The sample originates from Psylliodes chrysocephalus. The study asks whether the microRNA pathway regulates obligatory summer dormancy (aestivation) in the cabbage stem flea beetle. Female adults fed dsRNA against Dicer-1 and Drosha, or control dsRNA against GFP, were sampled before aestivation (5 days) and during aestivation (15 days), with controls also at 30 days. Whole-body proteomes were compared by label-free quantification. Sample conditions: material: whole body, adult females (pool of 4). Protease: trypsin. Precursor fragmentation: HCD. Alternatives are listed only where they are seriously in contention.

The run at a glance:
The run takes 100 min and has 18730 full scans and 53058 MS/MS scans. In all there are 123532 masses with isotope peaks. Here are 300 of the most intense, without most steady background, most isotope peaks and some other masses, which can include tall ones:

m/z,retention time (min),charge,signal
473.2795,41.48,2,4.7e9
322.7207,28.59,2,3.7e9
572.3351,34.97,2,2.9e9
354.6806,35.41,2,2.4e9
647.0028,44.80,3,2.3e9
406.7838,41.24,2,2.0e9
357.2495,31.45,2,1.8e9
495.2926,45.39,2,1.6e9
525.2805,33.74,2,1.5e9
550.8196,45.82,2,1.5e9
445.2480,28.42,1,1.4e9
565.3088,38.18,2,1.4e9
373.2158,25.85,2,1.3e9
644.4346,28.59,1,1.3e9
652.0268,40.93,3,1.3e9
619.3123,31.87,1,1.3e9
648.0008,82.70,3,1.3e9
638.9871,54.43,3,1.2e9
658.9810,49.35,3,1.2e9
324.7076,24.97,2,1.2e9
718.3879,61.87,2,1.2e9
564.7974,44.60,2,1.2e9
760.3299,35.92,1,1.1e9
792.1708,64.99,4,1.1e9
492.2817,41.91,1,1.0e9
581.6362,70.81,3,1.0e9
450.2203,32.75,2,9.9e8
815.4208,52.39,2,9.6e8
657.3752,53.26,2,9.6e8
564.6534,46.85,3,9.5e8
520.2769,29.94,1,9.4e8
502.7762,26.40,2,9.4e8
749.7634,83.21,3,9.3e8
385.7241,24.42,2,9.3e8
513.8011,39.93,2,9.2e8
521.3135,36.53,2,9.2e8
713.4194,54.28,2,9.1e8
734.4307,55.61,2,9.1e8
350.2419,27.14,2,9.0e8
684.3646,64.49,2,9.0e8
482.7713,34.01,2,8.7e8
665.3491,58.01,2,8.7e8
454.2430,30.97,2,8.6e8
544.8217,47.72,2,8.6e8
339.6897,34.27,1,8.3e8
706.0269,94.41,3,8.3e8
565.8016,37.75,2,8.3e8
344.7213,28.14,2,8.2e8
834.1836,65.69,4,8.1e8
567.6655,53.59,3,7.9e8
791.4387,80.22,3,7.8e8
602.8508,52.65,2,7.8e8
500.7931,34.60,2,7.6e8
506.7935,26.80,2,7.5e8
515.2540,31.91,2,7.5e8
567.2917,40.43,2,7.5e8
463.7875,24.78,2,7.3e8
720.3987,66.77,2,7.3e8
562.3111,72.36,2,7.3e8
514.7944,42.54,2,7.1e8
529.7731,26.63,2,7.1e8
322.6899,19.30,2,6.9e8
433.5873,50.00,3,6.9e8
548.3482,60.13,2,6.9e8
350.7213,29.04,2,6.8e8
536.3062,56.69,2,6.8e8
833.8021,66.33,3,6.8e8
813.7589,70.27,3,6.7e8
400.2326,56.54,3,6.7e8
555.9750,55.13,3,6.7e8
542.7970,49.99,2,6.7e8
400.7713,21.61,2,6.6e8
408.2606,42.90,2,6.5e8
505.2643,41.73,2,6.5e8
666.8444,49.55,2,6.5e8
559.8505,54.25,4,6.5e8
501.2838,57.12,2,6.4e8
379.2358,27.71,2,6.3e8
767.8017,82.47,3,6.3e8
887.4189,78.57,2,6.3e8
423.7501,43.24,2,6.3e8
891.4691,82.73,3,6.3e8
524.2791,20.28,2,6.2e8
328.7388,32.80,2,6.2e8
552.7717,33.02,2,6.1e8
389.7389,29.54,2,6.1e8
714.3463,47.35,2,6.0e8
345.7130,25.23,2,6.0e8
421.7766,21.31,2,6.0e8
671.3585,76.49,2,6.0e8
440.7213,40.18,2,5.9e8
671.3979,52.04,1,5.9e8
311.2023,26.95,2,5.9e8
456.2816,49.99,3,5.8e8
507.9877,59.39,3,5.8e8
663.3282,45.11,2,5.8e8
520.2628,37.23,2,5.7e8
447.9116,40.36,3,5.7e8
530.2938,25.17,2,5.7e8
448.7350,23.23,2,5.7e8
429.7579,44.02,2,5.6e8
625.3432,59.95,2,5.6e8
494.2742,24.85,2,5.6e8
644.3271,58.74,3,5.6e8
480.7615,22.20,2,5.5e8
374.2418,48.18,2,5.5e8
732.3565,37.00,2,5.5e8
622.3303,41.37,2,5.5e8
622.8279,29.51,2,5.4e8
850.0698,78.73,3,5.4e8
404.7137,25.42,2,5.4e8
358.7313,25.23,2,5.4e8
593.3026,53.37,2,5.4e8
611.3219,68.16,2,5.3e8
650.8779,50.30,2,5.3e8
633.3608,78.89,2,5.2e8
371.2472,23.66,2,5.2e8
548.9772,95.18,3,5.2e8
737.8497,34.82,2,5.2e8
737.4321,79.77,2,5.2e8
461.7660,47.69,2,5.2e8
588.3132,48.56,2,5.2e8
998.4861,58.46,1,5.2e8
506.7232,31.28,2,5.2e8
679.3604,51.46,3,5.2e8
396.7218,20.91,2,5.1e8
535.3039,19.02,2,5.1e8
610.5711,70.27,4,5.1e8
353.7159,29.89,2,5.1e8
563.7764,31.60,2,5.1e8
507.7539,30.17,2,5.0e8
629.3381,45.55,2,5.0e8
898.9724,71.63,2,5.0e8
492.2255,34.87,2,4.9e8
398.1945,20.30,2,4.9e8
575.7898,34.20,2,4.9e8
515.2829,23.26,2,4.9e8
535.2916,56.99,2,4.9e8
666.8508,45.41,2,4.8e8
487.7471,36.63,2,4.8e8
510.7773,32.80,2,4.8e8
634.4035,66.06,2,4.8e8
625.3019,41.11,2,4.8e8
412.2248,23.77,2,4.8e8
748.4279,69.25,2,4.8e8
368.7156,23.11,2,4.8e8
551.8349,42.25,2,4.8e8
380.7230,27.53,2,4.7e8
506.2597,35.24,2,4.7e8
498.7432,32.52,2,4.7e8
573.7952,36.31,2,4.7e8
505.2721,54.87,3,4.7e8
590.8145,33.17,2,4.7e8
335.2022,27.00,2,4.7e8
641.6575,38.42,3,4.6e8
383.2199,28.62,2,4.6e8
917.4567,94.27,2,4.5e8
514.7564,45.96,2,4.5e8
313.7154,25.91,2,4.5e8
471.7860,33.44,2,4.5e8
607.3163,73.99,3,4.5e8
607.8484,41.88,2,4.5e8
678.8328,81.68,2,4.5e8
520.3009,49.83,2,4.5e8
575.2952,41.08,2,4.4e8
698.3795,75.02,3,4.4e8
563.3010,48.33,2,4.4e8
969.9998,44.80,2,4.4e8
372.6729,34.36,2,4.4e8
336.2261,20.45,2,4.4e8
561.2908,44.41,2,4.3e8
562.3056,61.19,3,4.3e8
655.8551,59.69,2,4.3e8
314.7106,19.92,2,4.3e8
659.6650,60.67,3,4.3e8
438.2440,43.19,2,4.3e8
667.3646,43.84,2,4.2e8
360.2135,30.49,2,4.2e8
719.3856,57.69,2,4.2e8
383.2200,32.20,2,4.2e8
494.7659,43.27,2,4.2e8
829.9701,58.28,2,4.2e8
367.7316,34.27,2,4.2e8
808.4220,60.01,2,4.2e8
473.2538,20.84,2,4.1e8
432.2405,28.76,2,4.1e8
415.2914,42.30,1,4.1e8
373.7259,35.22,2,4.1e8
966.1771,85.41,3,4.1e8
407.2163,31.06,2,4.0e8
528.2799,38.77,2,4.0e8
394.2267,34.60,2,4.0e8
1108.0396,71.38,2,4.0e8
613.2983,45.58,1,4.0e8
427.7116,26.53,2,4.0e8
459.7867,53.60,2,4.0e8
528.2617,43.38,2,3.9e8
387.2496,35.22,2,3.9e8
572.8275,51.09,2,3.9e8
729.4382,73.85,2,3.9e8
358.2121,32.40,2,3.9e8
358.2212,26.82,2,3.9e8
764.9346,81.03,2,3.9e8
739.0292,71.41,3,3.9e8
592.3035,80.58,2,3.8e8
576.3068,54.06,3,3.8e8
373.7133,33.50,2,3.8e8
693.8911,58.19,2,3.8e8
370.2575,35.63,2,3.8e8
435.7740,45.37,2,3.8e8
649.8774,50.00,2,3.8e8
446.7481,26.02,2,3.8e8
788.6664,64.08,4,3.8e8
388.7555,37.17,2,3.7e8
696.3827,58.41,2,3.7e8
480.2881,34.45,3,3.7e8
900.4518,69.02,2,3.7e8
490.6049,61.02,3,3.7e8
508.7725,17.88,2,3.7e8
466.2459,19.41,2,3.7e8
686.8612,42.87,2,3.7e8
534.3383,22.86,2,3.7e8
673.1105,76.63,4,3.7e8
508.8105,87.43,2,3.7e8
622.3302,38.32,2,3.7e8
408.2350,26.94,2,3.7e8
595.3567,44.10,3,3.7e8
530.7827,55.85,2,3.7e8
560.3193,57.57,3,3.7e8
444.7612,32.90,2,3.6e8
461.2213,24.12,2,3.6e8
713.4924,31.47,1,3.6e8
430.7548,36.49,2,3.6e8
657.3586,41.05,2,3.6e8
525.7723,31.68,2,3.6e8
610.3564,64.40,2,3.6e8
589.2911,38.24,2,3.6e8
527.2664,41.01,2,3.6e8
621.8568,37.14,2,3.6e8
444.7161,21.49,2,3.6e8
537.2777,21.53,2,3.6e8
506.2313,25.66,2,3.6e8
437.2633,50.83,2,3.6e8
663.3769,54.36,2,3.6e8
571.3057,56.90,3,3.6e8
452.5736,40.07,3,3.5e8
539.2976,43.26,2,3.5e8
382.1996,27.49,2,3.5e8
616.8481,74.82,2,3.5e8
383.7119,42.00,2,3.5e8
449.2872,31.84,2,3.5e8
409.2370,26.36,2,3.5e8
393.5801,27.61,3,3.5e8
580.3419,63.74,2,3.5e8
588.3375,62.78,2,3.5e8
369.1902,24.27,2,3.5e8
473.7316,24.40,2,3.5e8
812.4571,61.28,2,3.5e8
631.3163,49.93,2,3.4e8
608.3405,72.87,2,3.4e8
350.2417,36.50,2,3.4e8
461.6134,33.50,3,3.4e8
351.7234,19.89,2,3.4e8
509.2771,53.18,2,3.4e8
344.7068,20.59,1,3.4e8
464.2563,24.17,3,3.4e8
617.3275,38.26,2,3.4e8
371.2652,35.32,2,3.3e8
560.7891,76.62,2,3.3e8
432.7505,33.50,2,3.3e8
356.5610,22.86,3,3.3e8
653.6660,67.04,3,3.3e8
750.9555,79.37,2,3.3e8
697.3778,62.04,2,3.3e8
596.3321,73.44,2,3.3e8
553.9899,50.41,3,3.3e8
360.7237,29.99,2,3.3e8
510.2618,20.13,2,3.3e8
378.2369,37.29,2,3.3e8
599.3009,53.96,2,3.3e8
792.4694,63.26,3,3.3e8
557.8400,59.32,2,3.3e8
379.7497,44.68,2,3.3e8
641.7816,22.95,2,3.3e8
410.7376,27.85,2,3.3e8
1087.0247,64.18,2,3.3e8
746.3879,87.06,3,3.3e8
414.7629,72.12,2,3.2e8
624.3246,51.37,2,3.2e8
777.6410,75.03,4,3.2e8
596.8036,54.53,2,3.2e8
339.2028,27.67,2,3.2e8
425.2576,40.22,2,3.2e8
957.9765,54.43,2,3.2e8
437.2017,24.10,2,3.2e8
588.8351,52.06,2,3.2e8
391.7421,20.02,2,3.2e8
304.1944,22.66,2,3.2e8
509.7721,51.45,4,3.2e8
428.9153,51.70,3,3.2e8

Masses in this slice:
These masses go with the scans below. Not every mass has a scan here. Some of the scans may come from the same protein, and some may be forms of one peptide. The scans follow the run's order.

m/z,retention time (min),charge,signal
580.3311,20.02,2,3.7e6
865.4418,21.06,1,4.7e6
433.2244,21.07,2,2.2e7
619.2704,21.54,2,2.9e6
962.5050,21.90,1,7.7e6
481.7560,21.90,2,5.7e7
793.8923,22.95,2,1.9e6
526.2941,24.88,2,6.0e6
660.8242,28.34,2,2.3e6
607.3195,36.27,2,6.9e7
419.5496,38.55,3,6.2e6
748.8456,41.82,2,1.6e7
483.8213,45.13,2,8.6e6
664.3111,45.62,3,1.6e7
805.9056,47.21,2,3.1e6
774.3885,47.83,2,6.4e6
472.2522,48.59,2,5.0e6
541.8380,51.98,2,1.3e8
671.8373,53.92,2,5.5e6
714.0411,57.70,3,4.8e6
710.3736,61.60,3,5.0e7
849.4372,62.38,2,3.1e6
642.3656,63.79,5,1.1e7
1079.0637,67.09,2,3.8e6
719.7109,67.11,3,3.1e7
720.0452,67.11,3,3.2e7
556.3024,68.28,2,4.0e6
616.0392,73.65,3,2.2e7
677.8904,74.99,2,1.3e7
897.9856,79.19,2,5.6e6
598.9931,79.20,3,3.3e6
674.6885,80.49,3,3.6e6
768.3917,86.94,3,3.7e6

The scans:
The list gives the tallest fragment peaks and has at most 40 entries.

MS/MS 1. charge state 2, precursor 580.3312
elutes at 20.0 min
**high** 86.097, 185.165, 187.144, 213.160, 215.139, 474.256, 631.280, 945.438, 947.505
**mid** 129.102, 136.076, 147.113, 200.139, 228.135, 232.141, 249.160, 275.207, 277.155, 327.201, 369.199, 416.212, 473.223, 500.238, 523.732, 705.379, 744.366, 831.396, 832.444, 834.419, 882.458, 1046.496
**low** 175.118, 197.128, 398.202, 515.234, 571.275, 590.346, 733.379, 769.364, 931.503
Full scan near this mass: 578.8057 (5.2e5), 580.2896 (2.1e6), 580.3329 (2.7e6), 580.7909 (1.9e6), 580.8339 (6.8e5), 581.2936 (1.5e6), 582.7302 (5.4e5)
Assigned peaks: 147.113 y1+, 275.207 y2+, 590.346 y5+, 705.379 y6+, 834.419 y7+, 947.505 y8+, 474.256 y8++, 213.160 b2+, 129.102 y1-H2O+, 185.165 a2+, 86.097 L/I immonium
Suggested sequence: LVIEDSVEKK
Estimated confidence: 95%
Likely interfering peptide: LTNSLMMHGR, 2+, precursor 580.29. Ions: 175.118 y1+, 215.139 b2+, 232.141 y2+, 369.199 y3+, 416.212 b4+, 500.238 y4+, 631.280 y5+, 744.366 y6+, 831.396 y7+, 945.438 y8+

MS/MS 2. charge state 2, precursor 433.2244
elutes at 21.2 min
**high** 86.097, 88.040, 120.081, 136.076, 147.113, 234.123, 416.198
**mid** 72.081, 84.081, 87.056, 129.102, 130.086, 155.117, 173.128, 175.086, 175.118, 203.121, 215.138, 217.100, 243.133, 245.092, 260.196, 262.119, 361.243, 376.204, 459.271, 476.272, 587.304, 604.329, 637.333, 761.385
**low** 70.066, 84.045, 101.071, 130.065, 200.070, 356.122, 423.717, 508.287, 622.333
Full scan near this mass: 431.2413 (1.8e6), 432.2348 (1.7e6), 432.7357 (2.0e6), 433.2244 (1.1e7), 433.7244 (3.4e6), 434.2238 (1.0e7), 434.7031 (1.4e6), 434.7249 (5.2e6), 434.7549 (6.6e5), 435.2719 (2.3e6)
Assigned peaks: 147.113 y1+, 260.196 y2+, 361.243 y3+, 476.272 y4+, 604.329 y5+, 376.204 y6++, 262.119 b2+, 129.102 y1-H2O+, 130.086 y1-NH3+, 587.304 y5-NH3+, 245.092 b2-NH3+, 87.056 a1+, 234.123 a2+, 215.138 internal TL, 84.045 Q-NH3 immonium, 84.081 K-NH3 immonium, 86.097 L/I immonium, 88.040 D immonium, 101.071 Q immonium, 120.081 F immonium
Suggested sequence: NFQDTLK
Estimated confidence: 99%

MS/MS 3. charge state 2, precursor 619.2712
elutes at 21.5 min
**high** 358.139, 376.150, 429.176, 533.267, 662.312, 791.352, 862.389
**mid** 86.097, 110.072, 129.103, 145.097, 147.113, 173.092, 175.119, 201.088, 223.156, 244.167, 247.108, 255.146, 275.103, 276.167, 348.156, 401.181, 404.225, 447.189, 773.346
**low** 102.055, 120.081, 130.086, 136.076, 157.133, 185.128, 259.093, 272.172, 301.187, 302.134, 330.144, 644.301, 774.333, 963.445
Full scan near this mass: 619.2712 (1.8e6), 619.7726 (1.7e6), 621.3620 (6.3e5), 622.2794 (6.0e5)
Assigned peaks: 175.119 y1+, 276.167 y2+, 404.225 y3+, 533.267 y4+, 662.312 y5+, 791.352 y6+, 862.389 y7+, 963.445 y8+, 275.103 b2+, 376.150 b3+, 447.189 b4+, 644.301 y5-H2O+, 773.346 y6-H2O+, 774.333 y6-NH3+, 358.139 b3-H2O+, 429.176 b4-H2O+, 247.108 a2+, 348.156 a3+, 145.097 internal TA-CO, 173.092 internal TA, 201.088 internal AE, 259.093 internal EE, 302.134 internal TAE, 102.055 E immonium, 136.076 Y immonium
Suggested sequence: (-17.03)-QYTAEEEQTR
Estimated confidence: 99%

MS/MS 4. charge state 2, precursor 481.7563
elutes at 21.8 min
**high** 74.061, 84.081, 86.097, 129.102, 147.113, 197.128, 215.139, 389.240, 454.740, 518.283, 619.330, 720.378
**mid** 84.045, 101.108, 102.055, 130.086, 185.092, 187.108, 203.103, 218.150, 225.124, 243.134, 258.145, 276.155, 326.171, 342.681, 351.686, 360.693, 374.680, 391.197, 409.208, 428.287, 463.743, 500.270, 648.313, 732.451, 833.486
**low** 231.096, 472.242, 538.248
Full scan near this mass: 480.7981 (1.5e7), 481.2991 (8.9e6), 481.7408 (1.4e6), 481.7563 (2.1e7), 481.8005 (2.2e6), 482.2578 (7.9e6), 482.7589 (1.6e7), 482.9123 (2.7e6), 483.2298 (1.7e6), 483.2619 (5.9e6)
Assigned peaks: 147.113 y1+, 276.155 y2+, 389.240 y3+, 518.283 y4+, 619.330 y5+, 720.378 y6+, 360.693 y6++, 243.134 b2+, 129.102 y1-H2O+, 130.086 y1-NH3+, 258.145 y2-H2O+, 500.270 y4-H2O+, 351.686 y6-H2O++, 225.124 b2-H2O+, 326.171 b3-H2O+, 102.055 a1+, 215.139 a2+, 185.092 internal TT-H2O, 203.103 internal TT, 231.096 internal TE, 74.061 T immonium, 84.045 E-H2O immonium, 84.081 K-NH3 immonium, 86.097 L/I immonium, 101.108 K immonium
Suggested sequence: ELTTELEK
Estimated confidence: 98%

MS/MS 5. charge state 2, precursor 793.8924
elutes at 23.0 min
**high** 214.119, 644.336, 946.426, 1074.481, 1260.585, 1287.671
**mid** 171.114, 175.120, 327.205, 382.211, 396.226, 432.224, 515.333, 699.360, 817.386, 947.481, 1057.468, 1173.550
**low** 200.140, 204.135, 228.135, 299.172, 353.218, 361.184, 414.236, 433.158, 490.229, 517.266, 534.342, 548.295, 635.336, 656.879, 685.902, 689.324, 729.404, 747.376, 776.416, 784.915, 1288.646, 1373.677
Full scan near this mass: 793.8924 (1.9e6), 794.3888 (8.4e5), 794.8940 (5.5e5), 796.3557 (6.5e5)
Assigned peaks: 175.120 y1+, 361.184 y3+, 432.224 y4+, 689.324 y6+, 817.386 y7+, 946.426 y8+, 1074.481 y9+, 1173.550 y10+, 1260.585 y11+, 1373.677 y12+, 214.119 b2+, 327.205 b3+, 414.236 b4+, 1057.468 y9-NH3+, 396.226 b4-H2O+, 200.140 internal NI-CO, 228.135 internal NI
Suggested sequence: VNISVQEQQEAADR
Estimated confidence: 99%

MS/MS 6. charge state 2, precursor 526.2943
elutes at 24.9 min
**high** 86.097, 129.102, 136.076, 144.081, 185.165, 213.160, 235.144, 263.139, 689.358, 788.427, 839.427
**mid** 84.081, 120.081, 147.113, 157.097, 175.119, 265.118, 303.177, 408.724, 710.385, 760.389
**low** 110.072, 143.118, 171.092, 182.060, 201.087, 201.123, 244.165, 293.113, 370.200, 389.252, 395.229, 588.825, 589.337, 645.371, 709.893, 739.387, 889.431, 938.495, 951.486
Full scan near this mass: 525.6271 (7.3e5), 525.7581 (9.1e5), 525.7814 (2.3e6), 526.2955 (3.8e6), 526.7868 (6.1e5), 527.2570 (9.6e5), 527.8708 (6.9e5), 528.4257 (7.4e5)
Assigned peaks: 175.119 y1+, 710.385 y6+, 839.427 y7+, 938.495 y8+, 213.160 b2+, 303.177 y5-H2O++, 760.389 b7-H2O+, 185.165 a2+, 235.144 internal YV-CO, 263.139 internal YV, 86.097 L/I immonium, 136.076 Y immonium
Suggested sequence: LVESSYVVR
Estimated confidence: 99%

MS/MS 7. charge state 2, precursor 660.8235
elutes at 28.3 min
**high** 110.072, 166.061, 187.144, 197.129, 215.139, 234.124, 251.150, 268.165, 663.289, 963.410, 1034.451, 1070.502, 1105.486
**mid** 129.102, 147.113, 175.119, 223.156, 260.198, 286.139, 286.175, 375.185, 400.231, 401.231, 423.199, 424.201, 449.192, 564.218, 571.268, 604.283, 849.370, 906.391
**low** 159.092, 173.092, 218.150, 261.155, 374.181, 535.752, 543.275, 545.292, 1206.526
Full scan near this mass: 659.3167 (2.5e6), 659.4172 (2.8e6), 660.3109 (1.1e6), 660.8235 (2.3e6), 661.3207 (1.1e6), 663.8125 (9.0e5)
Assigned peaks: 147.113 y1+, 218.150 y2+, 1070.502 y10+, 535.752 y10++, 604.283 y11++, 251.150 b2+, 129.102 y1-H2O+, 223.156 a2+, 110.072 H immonium
Suggested sequence: IHPTMGFTMSAK
Estimated confidence: 90%

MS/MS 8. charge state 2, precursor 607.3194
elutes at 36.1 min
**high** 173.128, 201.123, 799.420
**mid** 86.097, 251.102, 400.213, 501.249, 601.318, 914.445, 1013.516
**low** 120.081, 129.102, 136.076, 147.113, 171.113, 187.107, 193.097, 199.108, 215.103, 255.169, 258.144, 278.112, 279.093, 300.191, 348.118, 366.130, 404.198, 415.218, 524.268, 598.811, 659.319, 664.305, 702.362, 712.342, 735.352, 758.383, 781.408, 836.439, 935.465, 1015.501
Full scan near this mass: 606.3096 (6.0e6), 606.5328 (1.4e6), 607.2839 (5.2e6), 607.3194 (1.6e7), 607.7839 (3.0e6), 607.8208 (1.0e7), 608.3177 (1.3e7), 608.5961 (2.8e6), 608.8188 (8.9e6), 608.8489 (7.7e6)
Assigned peaks: 147.113 y1+, 601.318 y5+, 702.362 y6+, 799.420 y7+, 400.213 y7++, 914.445 y8+, 1013.516 y9+, 201.123 b2+, 300.191 b3+, 415.218 b4+, 129.102 y1-H2O+, 258.144 y2-H2O+, 781.408 y7-H2O+, 173.128 a2+, 598.811 parent-NH3++, 171.113 internal PT-CO, 187.107 internal VD-CO, 199.108 internal PT, 215.103 internal VD, 524.268 internal PTPDL, 86.097 L/I immonium
Suggested sequence: SLVDPTPDLEK
Estimated confidence: 99%
Likely interfering peptide: DYSLAYPPC(+57.02)K, 2+, precursor 607.28. Ions: 366.130 b3+, 404.198 y3+, 501.249 y4+, 735.352 y6+, 935.465 y8+

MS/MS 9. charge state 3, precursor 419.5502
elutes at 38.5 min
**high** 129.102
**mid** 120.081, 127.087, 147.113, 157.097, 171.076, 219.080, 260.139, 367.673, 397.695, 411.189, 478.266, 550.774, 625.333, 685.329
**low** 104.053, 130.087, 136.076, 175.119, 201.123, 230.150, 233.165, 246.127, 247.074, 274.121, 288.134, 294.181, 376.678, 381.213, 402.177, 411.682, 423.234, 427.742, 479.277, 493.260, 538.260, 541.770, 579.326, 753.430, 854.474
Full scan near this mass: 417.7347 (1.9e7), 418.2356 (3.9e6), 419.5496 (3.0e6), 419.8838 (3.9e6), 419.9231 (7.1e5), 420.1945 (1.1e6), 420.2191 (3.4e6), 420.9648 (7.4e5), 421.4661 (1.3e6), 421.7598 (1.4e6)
Assigned peaks: 147.113 y1+, 294.181 y2+, 381.213 y3+, 478.266 y4+, 625.333 y5+, 753.430 y6+, 854.474 y7+, 427.742 y7++, 493.260 y8++, 550.774 y9++, 157.097 b2+, 130.087 y1-NH3+, 541.770 y9-H2O++, 129.102 a2+, 219.080 internal DM-CO, 230.150 internal TK, 247.074 internal DM, 104.053 M immonium, 120.081 F immonium
Suggested sequence: GVDMTKFPSFK
Estimated confidence: 99%

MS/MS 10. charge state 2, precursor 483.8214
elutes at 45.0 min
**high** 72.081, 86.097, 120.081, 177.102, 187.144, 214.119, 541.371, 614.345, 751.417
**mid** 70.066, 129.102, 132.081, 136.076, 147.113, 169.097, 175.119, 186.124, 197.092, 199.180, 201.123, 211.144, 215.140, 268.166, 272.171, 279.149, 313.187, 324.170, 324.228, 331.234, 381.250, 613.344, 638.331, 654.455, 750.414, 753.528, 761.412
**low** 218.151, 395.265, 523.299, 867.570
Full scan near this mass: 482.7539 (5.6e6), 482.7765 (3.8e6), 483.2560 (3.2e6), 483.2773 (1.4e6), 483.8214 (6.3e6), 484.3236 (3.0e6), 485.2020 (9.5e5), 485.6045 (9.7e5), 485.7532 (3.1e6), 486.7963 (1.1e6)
Assigned peaks: 147.113 y1+, 218.151 y2+, 331.234 y3+, 541.371 y5+, 654.455 y6+, 753.528 y7+, 867.570 y8+, 214.119 b2+, 313.187 b3+, 129.102 y1-H2O+, 201.123 y2-NH3+, 197.092 b2-NH3+, 186.124 a2+, 211.144 internal IP, 324.228 internal IPI, 395.265 internal PIIA, 70.066 P immonium, 72.081 V immonium, 86.097 L/I immonium
Suggested sequence: VNVIPIIAK
Estimated confidence: 99%

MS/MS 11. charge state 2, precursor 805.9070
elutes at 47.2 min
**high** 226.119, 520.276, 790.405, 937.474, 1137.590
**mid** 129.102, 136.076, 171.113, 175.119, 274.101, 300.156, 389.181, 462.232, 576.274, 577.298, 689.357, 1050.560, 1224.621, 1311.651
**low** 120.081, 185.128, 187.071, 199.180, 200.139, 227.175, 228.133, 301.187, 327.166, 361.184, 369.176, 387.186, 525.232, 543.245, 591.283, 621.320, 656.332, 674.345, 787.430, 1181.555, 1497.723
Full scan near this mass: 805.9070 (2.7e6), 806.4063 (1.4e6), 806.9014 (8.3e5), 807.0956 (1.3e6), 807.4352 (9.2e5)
Assigned peaks: 175.119 y1+, 361.184 y3+, 462.232 y4+, 576.274 y5+, 689.357 y6+, 790.405 y7+, 937.474 y8+, 1050.560 y9+, 1137.590 y10+, 1224.621 y11+, 1311.651 y12+, 656.332 y12++, 1497.723 y14+, 171.113 b2+, 300.156 b3+, 387.186 b4+, 369.176 b4-H2O+, 543.245 b6-H2O+, 187.071 internal GE, 200.139 internal IN-CO, 228.133 internal IN, 274.101 internal GES, 120.081 F immonium
Suggested sequence: IGESSSIFTINTGER
Estimated confidence: 99%

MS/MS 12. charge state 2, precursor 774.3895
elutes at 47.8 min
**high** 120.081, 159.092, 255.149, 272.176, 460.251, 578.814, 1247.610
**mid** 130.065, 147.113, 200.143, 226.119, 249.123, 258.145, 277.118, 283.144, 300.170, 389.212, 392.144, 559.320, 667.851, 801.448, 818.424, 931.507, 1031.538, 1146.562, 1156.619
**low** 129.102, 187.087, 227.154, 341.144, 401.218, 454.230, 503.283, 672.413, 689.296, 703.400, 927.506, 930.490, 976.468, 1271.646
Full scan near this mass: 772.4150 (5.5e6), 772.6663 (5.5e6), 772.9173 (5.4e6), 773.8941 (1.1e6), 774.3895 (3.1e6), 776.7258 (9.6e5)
Assigned peaks: 147.113 y1+, 503.283 y4+, 703.400 y6+, 818.424 y7+, 931.507 y8+, 1156.619 y10+, 578.814 y10++, 1271.646 y11+, 277.118 b2+, 392.144 b3+, 129.102 y1-H2O+, 258.145 y2-H2O+, 249.123 a2+, 341.144 internal DPQ, 454.230 internal DPQI, 120.081 F immonium
Suggested sequence: FEDPQIDSINLEK
Estimated confidence: 90%

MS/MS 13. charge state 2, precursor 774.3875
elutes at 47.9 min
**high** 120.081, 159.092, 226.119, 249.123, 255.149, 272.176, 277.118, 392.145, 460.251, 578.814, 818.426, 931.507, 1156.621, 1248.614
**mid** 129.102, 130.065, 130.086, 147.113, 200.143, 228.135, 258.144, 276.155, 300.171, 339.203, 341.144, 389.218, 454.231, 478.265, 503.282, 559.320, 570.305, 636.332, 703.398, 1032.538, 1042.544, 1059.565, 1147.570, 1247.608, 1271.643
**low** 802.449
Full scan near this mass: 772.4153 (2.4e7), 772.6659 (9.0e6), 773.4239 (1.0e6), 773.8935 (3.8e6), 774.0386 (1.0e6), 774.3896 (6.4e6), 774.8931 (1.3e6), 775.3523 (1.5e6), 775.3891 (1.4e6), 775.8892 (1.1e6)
The same precursor as scan 12 and at about the same time. Recurring here: that scan's y1+, y4+, y6+, y7+, y8+, y10+, y10++ and y11+.
Assigned peaks: 147.113 y1+, 276.155 y2+, 503.282 y4+, 703.398 y6+, 818.426 y7+, 931.507 y8+, 1059.565 y9+, 1156.621 y10+, 578.814 y10++, 1271.643 y11+, 636.332 y11++, 277.118 b2+, 392.145 b3+, 129.102 y1-H2O+, 130.086 y1-NH3+, 258.144 y2-H2O+, 1042.544 y9-NH3+, 570.305 y10-NH3++, 249.123 a2+, 226.119 internal PQ, 228.135 internal IN, 339.203 internal PQI, 341.144 internal DPQ, 454.231 internal DPQI, 120.081 F immonium
Suggested sequence: FEDPQIDSINLEK
Estimated confidence: 90%

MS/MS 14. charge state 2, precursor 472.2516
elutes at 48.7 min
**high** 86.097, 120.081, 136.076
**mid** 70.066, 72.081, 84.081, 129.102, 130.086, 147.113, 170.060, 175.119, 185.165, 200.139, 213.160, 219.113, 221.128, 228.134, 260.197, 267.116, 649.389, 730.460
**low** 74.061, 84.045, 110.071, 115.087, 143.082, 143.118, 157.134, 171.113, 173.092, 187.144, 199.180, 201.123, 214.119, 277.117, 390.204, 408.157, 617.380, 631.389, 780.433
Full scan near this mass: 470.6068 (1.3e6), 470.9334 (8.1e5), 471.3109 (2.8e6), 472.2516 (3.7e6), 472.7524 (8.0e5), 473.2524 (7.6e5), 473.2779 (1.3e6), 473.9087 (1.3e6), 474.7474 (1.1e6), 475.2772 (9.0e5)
Assigned peaks: 147.113 y1+, 260.197 y2+, 649.389 y5+, 780.433 y6+, 129.102 y1-H2O+, 130.086 y1-NH3+, 631.389 y5-H2O+, 267.116 a2+, 277.117 internal EF, 390.204 internal EFI, 408.157 internal MEF, 84.045 E-H2O immonium, 84.081 K-NH3 immonium, 86.097 L/I immonium, 120.081 F immonium, 136.076 Y immonium
Suggested sequence: YMEFILK
Estimated confidence: 95%

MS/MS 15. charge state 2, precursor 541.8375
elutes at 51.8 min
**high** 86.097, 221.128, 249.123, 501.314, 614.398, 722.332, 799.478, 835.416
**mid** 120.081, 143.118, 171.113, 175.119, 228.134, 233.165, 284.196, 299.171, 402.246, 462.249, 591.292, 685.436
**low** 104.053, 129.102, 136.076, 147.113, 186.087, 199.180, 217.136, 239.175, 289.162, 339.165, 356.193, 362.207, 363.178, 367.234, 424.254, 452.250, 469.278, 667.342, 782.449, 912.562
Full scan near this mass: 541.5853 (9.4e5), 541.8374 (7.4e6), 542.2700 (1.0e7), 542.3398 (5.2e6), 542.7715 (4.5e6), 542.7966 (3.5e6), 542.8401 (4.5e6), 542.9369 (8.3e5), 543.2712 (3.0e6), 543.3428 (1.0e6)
Assigned peaks: 175.119 y1+, 289.162 y2+, 402.246 y3+, 501.314 y4+, 614.398 y5+, 685.436 y6+, 799.478 y7+, 912.562 y8+, 171.113 b2+, 284.196 b3+, 469.278 b5+, 782.449 y7-NH3+, 452.250 b5-NH3+, 143.118 a2+, 186.087 internal NA, 228.134 internal LN, 299.171 internal LNA, 86.097 L/I immonium
Suggested sequence: GLLNALVINR
Estimated confidence: 75%
Could also be: other 25%

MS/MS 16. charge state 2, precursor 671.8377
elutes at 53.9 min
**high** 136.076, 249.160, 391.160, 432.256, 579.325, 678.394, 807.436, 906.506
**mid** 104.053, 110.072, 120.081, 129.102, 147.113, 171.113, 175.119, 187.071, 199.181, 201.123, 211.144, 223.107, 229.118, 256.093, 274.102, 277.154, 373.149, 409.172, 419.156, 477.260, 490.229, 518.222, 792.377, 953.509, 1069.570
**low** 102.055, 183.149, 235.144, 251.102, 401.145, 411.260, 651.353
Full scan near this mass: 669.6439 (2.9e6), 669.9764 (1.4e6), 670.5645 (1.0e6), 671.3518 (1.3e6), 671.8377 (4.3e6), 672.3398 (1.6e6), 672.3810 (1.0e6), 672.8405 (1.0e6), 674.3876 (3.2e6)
Assigned peaks: 175.119 y1+, 432.256 y4+, 579.325 y5+, 678.394 y6+, 807.436 y7+, 906.506 y8+, 1069.570 y9+, 187.071 b2+, 274.102 b3+, 256.093 b3-H2O+, 419.156 b4-H2O+, 518.222 b5-H2O+, 102.055 a1+, 201.123 internal SL, 223.107 internal SY-CO, 229.118 internal VE, 251.102 internal SY, 120.081 F immonium, 136.076 Y immonium
Suggested sequence: EGSYVEVFGSLR
Estimated confidence: 99%

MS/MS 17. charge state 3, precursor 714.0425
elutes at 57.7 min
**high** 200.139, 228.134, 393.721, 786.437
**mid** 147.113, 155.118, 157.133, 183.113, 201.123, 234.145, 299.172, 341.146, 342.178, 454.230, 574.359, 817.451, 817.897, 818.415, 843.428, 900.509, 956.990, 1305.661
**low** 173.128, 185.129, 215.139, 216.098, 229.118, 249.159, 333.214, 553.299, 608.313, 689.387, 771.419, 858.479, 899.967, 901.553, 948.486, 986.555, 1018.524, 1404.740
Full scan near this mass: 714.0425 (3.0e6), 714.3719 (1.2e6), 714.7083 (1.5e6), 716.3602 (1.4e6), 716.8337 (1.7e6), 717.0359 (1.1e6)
Assigned peaks: 147.113 y1+, 234.145 y2+, 333.214 y3+, 574.359 y5+, 689.387 y6+, 786.437 y7+, 393.721 y7++, 986.555 y9+, 1305.661 y12+, 1404.740 y13+, 843.428 y16++, 899.967 y17++, 956.990 y18++, 228.134 b2+, 342.178 b3+, 215.139 y4-NH3++, 948.486 y18-NH3++, 818.415 b8-NH3+, 200.139 a2+, 173.128 internal LS-CO, 183.113 internal LS-H2O, 201.123 internal LS, 341.146 internal PDQ, 454.230 internal LPDQ, 553.299 internal PDQLV
Suggested sequence: NLNLSGHVGFDSLPDQLVSK
Estimated confidence: 99%

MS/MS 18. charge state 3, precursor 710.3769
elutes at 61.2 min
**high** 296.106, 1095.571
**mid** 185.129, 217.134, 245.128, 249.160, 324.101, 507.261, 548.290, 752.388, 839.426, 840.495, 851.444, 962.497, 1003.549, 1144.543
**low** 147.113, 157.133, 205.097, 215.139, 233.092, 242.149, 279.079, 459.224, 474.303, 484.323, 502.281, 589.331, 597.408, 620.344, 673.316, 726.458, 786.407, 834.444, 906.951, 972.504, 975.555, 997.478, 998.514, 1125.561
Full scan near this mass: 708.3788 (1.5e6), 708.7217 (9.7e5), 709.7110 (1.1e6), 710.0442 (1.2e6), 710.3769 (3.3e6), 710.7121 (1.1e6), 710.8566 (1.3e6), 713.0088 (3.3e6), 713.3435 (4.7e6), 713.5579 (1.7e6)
Assigned peaks: 474.303 y4+, 589.331 y5+, 752.388 y6+, 839.426 y7+, 185.129 b2+, 906.951 y17-NH3++, 998.514 y19-H2O++, 157.133 a2+
Suggested sequence: LALQGLGHAAENLSYDLVSR via the M+2 peak
Estimated confidence: 65%
Could also be: LALQ(+0.98)GLGHAAENLSYDLVSR via the M+1 peak 15%; LALQGLGHAAEN(+0.98)LSYDLVSR via the M+1 peak 10%
The extra dalton could be deamidation or an isotope peak.
Likely interfering peptide: RLTILENYYGADVIMAASK, 3+, precursor 710.04. Ions: 147.113 y1+, 484.323 b4+, 507.261 y5+, 597.408 b5+, 620.344 y6+, 834.444 y8+, 840.495 b7+, 962.497 y10+, 1125.561 y11+

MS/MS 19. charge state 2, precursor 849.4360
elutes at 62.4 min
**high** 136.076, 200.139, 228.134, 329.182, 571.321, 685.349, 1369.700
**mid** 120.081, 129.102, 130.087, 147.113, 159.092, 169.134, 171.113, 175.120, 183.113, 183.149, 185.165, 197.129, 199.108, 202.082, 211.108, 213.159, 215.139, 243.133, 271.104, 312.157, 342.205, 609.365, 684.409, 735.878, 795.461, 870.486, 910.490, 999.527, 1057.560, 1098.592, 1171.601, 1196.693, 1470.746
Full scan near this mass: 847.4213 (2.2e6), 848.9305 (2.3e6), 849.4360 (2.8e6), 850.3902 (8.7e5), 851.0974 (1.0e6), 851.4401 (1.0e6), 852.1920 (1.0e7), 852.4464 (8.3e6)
Assigned peaks: 147.113 y1+, 609.365 y5+, 795.461 y7+, 910.490 y8+, 1057.560 y9+, 1171.601 y10+, 1369.700 y12+, 685.349 y12++, 1470.746 y13+, 735.878 y13++, 228.134 b2+, 329.182 b3+, 129.102 y1-H2O+, 130.087 y1-NH3+, 211.108 b2-NH3+, 312.157 b3-NH3+, 200.139 a2+, 171.113 internal TP-CO, 197.129 internal IT-H2O, 199.108 internal TP, 215.139 internal IT, 120.081 F immonium
Suggested sequence: NITPTNFDSVTFTLK
Estimated confidence: 90%

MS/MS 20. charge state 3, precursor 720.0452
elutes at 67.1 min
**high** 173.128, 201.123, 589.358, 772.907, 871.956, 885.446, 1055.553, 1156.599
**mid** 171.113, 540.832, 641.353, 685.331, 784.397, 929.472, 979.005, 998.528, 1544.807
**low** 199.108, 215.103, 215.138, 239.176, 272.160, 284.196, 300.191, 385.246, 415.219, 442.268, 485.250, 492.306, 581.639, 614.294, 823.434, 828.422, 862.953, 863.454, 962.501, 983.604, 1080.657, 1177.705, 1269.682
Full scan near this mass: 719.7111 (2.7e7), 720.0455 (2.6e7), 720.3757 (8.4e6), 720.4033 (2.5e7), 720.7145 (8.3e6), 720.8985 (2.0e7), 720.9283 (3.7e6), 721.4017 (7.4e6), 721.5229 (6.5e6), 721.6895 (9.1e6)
Assigned peaks: 962.501 y8+, 1544.807 y13+, 772.907 y13++, 823.434 y14++, 871.956 y15++, 929.472 y16++, 979.005 y17++, 201.123 b2+, 300.191 b3+, 415.219 b4+, 862.953 y15-H2O++, 173.128 a2+, 171.113 internal PT-CO, 199.108 internal PT, 215.103 internal VD, 215.138 internal LT, 863.454 y15-H2O++ isotope
Suggested sequence: SLVDPTPDLEKELTTELEK via the M+1 peak
Estimated confidence: 90%

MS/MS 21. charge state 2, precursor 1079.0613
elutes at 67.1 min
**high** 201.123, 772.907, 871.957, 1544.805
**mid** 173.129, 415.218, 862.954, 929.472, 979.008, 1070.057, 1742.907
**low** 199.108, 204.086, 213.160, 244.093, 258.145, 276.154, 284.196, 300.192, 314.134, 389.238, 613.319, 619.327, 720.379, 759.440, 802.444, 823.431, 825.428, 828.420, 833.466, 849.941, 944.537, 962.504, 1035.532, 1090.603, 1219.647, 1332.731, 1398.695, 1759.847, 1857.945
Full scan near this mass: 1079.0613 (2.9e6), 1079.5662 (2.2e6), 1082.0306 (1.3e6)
Against scan 8, the neutral mass is about 943.48 Da heavier. Shared peaks include that scan's b2+, b3+ and b4+. Shifted by that mass, divided by the ion's charge: that scan's y1+ to 1090.603 (y9+ here), y5+ to 1544.805 (y13+ here), y7+ to 1742.907 (y15+ here), y7++ to 871.957 (y15++ here), y8+ to 1857.945 (y16+ here).
Assigned peaks: 276.154 y2+, 389.238 y3+, 619.327 y5+, 720.379 y6+, 833.466 y7+, 962.504 y8+, 1090.603 y9+, 1219.647 y10+, 1332.731 y11+, 1544.805 y13+, 772.907 y13++, 823.431 y14++, 1742.907 y15+, 871.957 y15++, 1857.945 y16+, 929.472 y16++, 979.008 y17++, 201.123 b2+, 300.192 b3+, 415.218 b4+, 613.319 b6+, 258.145 y2-H2O+, 862.954 y15-H2O++, 173.129 a2+, 1070.057 parent-H2O++, 199.108 internal PT, 213.160 internal LV, 314.134 internal DPT
Suggested sequence: SLVDPTPDLEKELTTELEK
Estimated confidence: 99%

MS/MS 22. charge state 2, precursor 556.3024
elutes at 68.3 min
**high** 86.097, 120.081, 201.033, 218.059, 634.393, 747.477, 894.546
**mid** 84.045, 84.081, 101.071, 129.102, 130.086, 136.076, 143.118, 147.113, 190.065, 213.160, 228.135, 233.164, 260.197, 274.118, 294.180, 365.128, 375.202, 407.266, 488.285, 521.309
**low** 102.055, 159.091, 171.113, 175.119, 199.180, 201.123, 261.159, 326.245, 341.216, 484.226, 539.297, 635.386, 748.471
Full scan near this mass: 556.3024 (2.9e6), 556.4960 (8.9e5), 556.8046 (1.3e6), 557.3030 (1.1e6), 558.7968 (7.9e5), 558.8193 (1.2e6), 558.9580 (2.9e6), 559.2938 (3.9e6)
Assigned peaks: 147.113 y1+, 260.197 y2+, 407.266 y3+, 521.309 y4+, 261.159 y4++, 634.393 y5+, 747.477 y6+, 894.546 y7+, 218.059 b2+, 365.128 b3+, 129.102 y1-H2O+, 130.086 y1-NH3+, 190.065 a2+, 228.135 internal LN, 341.216 internal ILN, 375.202 internal LNF, 488.285 internal FILN, 84.081 K-NH3 immonium, 86.097 L/I immonium, 120.081 F immonium
Suggested sequence: GC(+57.02)FILNFLK
Estimated confidence: 99%

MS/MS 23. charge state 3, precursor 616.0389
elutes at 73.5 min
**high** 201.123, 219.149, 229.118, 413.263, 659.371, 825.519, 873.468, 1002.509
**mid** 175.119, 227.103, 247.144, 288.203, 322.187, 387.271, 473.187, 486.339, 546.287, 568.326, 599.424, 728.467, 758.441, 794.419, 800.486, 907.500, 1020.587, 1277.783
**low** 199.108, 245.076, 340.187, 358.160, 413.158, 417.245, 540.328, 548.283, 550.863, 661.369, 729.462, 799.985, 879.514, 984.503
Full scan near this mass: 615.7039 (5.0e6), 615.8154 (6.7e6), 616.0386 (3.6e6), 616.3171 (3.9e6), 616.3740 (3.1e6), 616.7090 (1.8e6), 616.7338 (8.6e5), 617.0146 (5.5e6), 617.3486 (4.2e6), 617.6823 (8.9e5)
Assigned peaks: none made
Suggested sequence: no reliable match
Part of the spectrum fits: DIEDVLEEIR, 2+, precursor 615.81. Ions: 175.119 y1+, 229.118 b2+, 288.203 y2+, 358.160 b3+, 417.245 y3+, 473.187 b4+, 546.287 y4+, 659.371 y5+, 758.441 y6+, 873.468 y7+, 1002.509 y8+

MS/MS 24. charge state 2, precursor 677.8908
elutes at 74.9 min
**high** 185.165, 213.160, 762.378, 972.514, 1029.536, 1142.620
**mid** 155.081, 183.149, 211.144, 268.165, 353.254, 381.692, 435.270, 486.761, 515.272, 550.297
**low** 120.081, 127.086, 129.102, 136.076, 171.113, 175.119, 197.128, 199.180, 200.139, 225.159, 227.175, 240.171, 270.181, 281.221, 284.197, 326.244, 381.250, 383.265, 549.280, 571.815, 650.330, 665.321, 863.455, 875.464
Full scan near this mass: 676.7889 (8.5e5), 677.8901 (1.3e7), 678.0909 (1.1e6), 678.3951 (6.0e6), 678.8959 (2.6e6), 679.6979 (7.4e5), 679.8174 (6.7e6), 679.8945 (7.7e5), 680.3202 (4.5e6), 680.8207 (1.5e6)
Assigned peaks: 175.119 y1+, 435.270 y3+, 550.297 y4+, 665.321 y5+, 762.378 y6+, 381.692 y6++, 875.464 y7+, 972.514 y8+, 486.761 y8++, 1029.536 y9+, 515.272 y9++, 1142.620 y10+, 571.815 y10++, 213.160 b2+, 326.244 b3+, 383.265 b4+, 185.165 a2+, 127.086 internal GP-CO, 155.081 internal GP, 171.113 internal LG, 183.149 internal PL-CO, 199.180 internal LL-CO, 211.144 internal PL, 227.175 internal LL, 268.165 internal LGP, 284.197 internal LLG, 381.250 internal LLGP, 120.081 F immonium
Suggested sequence: VLLGPLPDDFLR
Estimated confidence: 99%

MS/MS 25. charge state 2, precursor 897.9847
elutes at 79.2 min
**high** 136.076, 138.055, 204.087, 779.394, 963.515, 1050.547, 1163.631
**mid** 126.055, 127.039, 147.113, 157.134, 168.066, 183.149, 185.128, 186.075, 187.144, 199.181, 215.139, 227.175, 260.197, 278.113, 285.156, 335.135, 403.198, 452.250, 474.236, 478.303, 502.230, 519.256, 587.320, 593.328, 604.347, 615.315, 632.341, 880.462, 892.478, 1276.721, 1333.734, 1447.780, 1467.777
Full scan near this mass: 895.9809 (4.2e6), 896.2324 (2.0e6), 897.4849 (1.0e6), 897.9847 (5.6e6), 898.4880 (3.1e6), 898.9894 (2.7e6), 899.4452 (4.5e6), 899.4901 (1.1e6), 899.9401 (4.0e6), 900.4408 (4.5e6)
Assigned peaks: 147.113 y1+, 260.197 y2+, 478.303 y4+, 593.328 y5+, 779.394 y7+, 892.478 y8+, 963.515 y9+, 1050.547 y10+, 1163.631 y11+, 1276.721 y12+, 1333.734 y13+, 1447.780 y14+, 185.128 b2+, 519.256 b5+, 632.341 b6+, 502.230 b5-NH3+, 615.315 b6-NH3+, 157.134 a2+, 604.347 a6+, 199.181 internal IL-CO, 227.175 internal IL, 278.113 internal YN, 285.156 internal NGI, 335.135 internal YNG, 136.076 Y immonium
Suggested sequence: LAYNGILSALGEDAFLK
Estimated confidence: 99%

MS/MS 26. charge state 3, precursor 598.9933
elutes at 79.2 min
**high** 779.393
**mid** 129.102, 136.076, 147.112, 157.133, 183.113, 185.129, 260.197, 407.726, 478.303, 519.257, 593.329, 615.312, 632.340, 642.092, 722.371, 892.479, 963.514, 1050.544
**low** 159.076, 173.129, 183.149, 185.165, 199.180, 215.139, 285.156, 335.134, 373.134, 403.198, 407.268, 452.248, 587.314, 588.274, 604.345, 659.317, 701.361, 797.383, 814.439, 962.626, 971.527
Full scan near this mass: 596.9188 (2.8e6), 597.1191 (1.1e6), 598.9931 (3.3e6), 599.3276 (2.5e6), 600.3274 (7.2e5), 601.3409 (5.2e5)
Same neutral mass as scan 25, in a different charge state and at about the same time. Recurring here: scan 25's y1+, y2+, y4+, y5+, y7+, y8+, y9+ and y10+.
Assigned peaks: 147.112 y1+, 260.197 y2+, 407.268 y3+, 478.303 y4+, 593.329 y5+, 722.371 y6+, 779.393 y7+, 892.479 y8+, 963.514 y9+, 1050.544 y10+, 185.129 b2+, 519.257 b5+, 632.340 b6+, 129.102 y1-H2O+, 615.312 b6-NH3+, 814.439 b8-H2O+, 157.133 a2+, 604.345 a6+, 159.076 internal SA, 285.156 internal NGI, 335.134 internal YNG, 373.134 internal GEDA, 136.076 Y immonium
Suggested sequence: LAYNGILSALGEDAFLK
Estimated confidence: 99%

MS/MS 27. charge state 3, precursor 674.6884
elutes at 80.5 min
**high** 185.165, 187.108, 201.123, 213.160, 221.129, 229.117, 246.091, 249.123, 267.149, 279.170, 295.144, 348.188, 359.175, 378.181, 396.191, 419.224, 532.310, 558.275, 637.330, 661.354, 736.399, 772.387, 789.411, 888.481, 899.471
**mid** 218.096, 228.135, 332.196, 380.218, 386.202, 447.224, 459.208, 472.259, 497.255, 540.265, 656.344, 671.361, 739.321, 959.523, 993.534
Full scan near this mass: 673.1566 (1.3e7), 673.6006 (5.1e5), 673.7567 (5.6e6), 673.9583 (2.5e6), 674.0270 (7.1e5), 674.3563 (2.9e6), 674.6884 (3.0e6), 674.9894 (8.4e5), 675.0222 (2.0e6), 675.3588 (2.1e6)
Assigned peaks: 348.188 y3+, 419.224 y4+, 532.310 y5+, 661.354 y6+, 789.411 y7+, 888.481 y8+, 959.523 y9+, 213.160 b2+, 558.275 b5+, 671.361 b6+, 899.471 b8+, 772.387 y7-NH3+, 386.202 y7-H2O++, 540.265 b5-H2O+, 185.165 a2+, 459.208 internal IESE
Suggested sequence: VIESEILDYAVQELANSK via the M+1 peak
Estimated confidence: 99%

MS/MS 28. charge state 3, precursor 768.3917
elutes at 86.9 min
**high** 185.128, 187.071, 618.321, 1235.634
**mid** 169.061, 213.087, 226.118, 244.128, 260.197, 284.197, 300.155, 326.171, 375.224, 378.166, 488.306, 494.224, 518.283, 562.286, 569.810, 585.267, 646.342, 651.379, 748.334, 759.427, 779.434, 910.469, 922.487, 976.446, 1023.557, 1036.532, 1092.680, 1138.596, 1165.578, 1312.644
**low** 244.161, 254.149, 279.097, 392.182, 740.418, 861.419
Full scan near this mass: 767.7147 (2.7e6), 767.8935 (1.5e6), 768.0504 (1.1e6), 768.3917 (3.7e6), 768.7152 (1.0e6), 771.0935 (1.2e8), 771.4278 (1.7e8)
Assigned peaks: 260.197 y2+, 518.283 y4+, 646.342 y5+, 759.427 y6+, 922.487 y7+, 1036.532 y8+, 1165.578 y9+, 1312.644 y10+, 185.128 b2+, 284.197 b3+, 562.286 b5+, 300.155 internal IDA, 378.166 internal VDY, 392.182 internal DYI
Suggested sequence: AIVDYIDAQFENYLQEELK via the M+2 peak
Estimated confidence: 90%

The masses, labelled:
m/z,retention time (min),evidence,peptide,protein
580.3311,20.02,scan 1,LVIEDSVEKK,Uncharacterized protein (A0A9P0D222)
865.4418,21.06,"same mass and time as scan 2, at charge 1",NFQDTLK,Cathepsin propeptide inhibitor domain-containing protein (A0A9P0CJI4)
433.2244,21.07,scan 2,NFQDTLK,Cathepsin propeptide inhibitor domain-containing protein (A0A9P0CJI4)
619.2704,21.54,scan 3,(-17.03)-QYTAEEEQTR,Cathepsin propeptide inhibitor domain-containing protein (A0A9P0CJI4)
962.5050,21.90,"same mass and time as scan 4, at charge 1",ELTTELEK,"ATP synthase-coupling factor 6, mitochondrial (A0A9P0G6J9)"
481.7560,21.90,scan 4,ELTTELEK,"ATP synthase-coupling factor 6, mitochondrial (A0A9P0G6J9)"
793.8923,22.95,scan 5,VNISVQEQQEAADR,Toll-interacting protein (A0A9P0GEC8)
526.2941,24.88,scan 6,LVESSYVVR,Uncharacterized protein (A0A9P0D222)
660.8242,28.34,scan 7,IHPTMGFTMSAK,Scavenger receptor class B member 1 (A0A9P0CXF2)
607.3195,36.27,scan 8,SLVDPTPDLEK,"ATP synthase-coupling factor 6, mitochondrial (A0A9P0G6J9)"
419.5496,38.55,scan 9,GVDMTKFPSFK,"ATP synthase-coupling factor 6, mitochondrial (A0A9P0G6J9)"
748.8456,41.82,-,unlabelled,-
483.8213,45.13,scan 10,VNVIPIIAK,Septin (A0A9P0CHW4)
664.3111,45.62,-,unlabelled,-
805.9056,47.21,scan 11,IGESSSIFTINTGER,Scavenger receptor class B member 1 (A0A9P0CXF2)
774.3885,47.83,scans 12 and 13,FEDPQIDSINLEK,"ATP synthase-coupling factor 6, mitochondrial (A0A9P0G6J9)"
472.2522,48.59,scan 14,YMEFILK,Maestro heat-like repeat-containing protein family member 1 (A0A9P0D491)
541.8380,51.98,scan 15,GLLNALVINR (uncertain),-
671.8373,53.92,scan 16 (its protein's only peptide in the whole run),EGSYVEVFGSLR,Replication protein A 32 kDa subunit (A0A9P0CVR8) (rests on one peptide)
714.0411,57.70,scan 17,NLNLSGHVGFDSLPDQLVSK,Septin (A0A9P0CHW4)
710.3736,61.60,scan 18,LALQGLGHAAENLSYDLVSR via the M+2 peak (uncertain),Maestro heat-like repeat-containing protein family member 1 (A0A9P0D491)
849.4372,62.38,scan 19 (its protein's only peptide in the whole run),NITPTNFDSVTFTLK,Peroxisomal membrane protein PEX16 (A0A9P0CV84) (rests on one peptide)
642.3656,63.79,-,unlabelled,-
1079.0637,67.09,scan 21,SLVDPTPDLEKELTTELEK,"ATP synthase-coupling factor 6, mitochondrial (A0A9P0G6J9)"
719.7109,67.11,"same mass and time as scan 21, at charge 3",SLVDPTPDLEKELTTELEK,"ATP synthase-coupling factor 6, mitochondrial (A0A9P0G6J9)"
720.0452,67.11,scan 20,SLVDPTPDLEKELTTELEK via the M+1 peak,"ATP synthase-coupling factor 6, mitochondrial (A0A9P0G6J9)"
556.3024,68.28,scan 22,GC(+57.02)FILNFLK,Maestro heat-like repeat-containing protein family member 1 (A0A9P0D491)
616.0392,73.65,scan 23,unlabelled,-
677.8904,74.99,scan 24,VLLGPLPDDFLR,Toll-interacting protein (A0A9P0GEC8)
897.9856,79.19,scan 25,LAYNGILSALGEDAFLK,Scavenger receptor class B member 1 (A0A9P0CXF2)
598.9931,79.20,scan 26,LAYNGILSALGEDAFLK,Scavenger receptor class B member 1 (A0A9P0CXF2)
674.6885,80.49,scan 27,VIESEILDYAVQELANSK via the M+1 peak,Maestro heat-like repeat-containing protein family member 1 (A0A9P0D491)
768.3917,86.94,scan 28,AIVDYIDAQFENYLQEELK via the M+2 peak,Septin (A0A9P0CHW4)

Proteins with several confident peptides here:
- Scans 1 and 6: 2 peptides of Uncharacterized protein (PSYICH_LOCUS12284, A0A9P0D222). These scans cover residues 186-194 and 597-606 of its 606 residues.
- Scans 2 and 3: 2 peptides of Cathepsin propeptide inhibitor domain-containing protein (PSYICH_LOCUS2552, A0A9P0CJI4). These scans cover residues 37-46 and 49-55 of its 96 residues.
- Scans 4, 8, 9, 12, 13, 20 and 21: 5 peptides of ATP synthase-coupling factor 6, mitochondrial (PSYICH_LOCUS1437, A0A9P0G6J9). These scans cover residues 57-75 and 85-108 of its 108 residues.
- Scans 5 and 24: 2 peptides of Toll-interacting protein (PSYICH_LOCUS7022, A0A9P0GEC8). These scans cover residues 26-51 of its 282 residues.
- Scans 7, 11, 25 and 26: 3 peptides of Scavenger receptor class B member 1 (PSYICH_LOCUS8314, A0A9P0CXF2). These scans cover residues 213-229, 266-280 and 436-447 of its 555 residues.
- Scans 10, 17 and 28: 3 peptides of Septin (PSYICH_LOCUS2897, A0A9P0CHW4). These scans cover residues 17-36, 118-136 and 178-186 of its 425 residues.
- Scans 14, 18, 22 and 27: 4 peptides of Maestro heat-like repeat-containing protein family member 1 (PSYICH_LOCUS10837, A0A9P0D491). These scans cover residues 444-450, 550-558, 765-782 and 1387-1406 of its 1648 residues.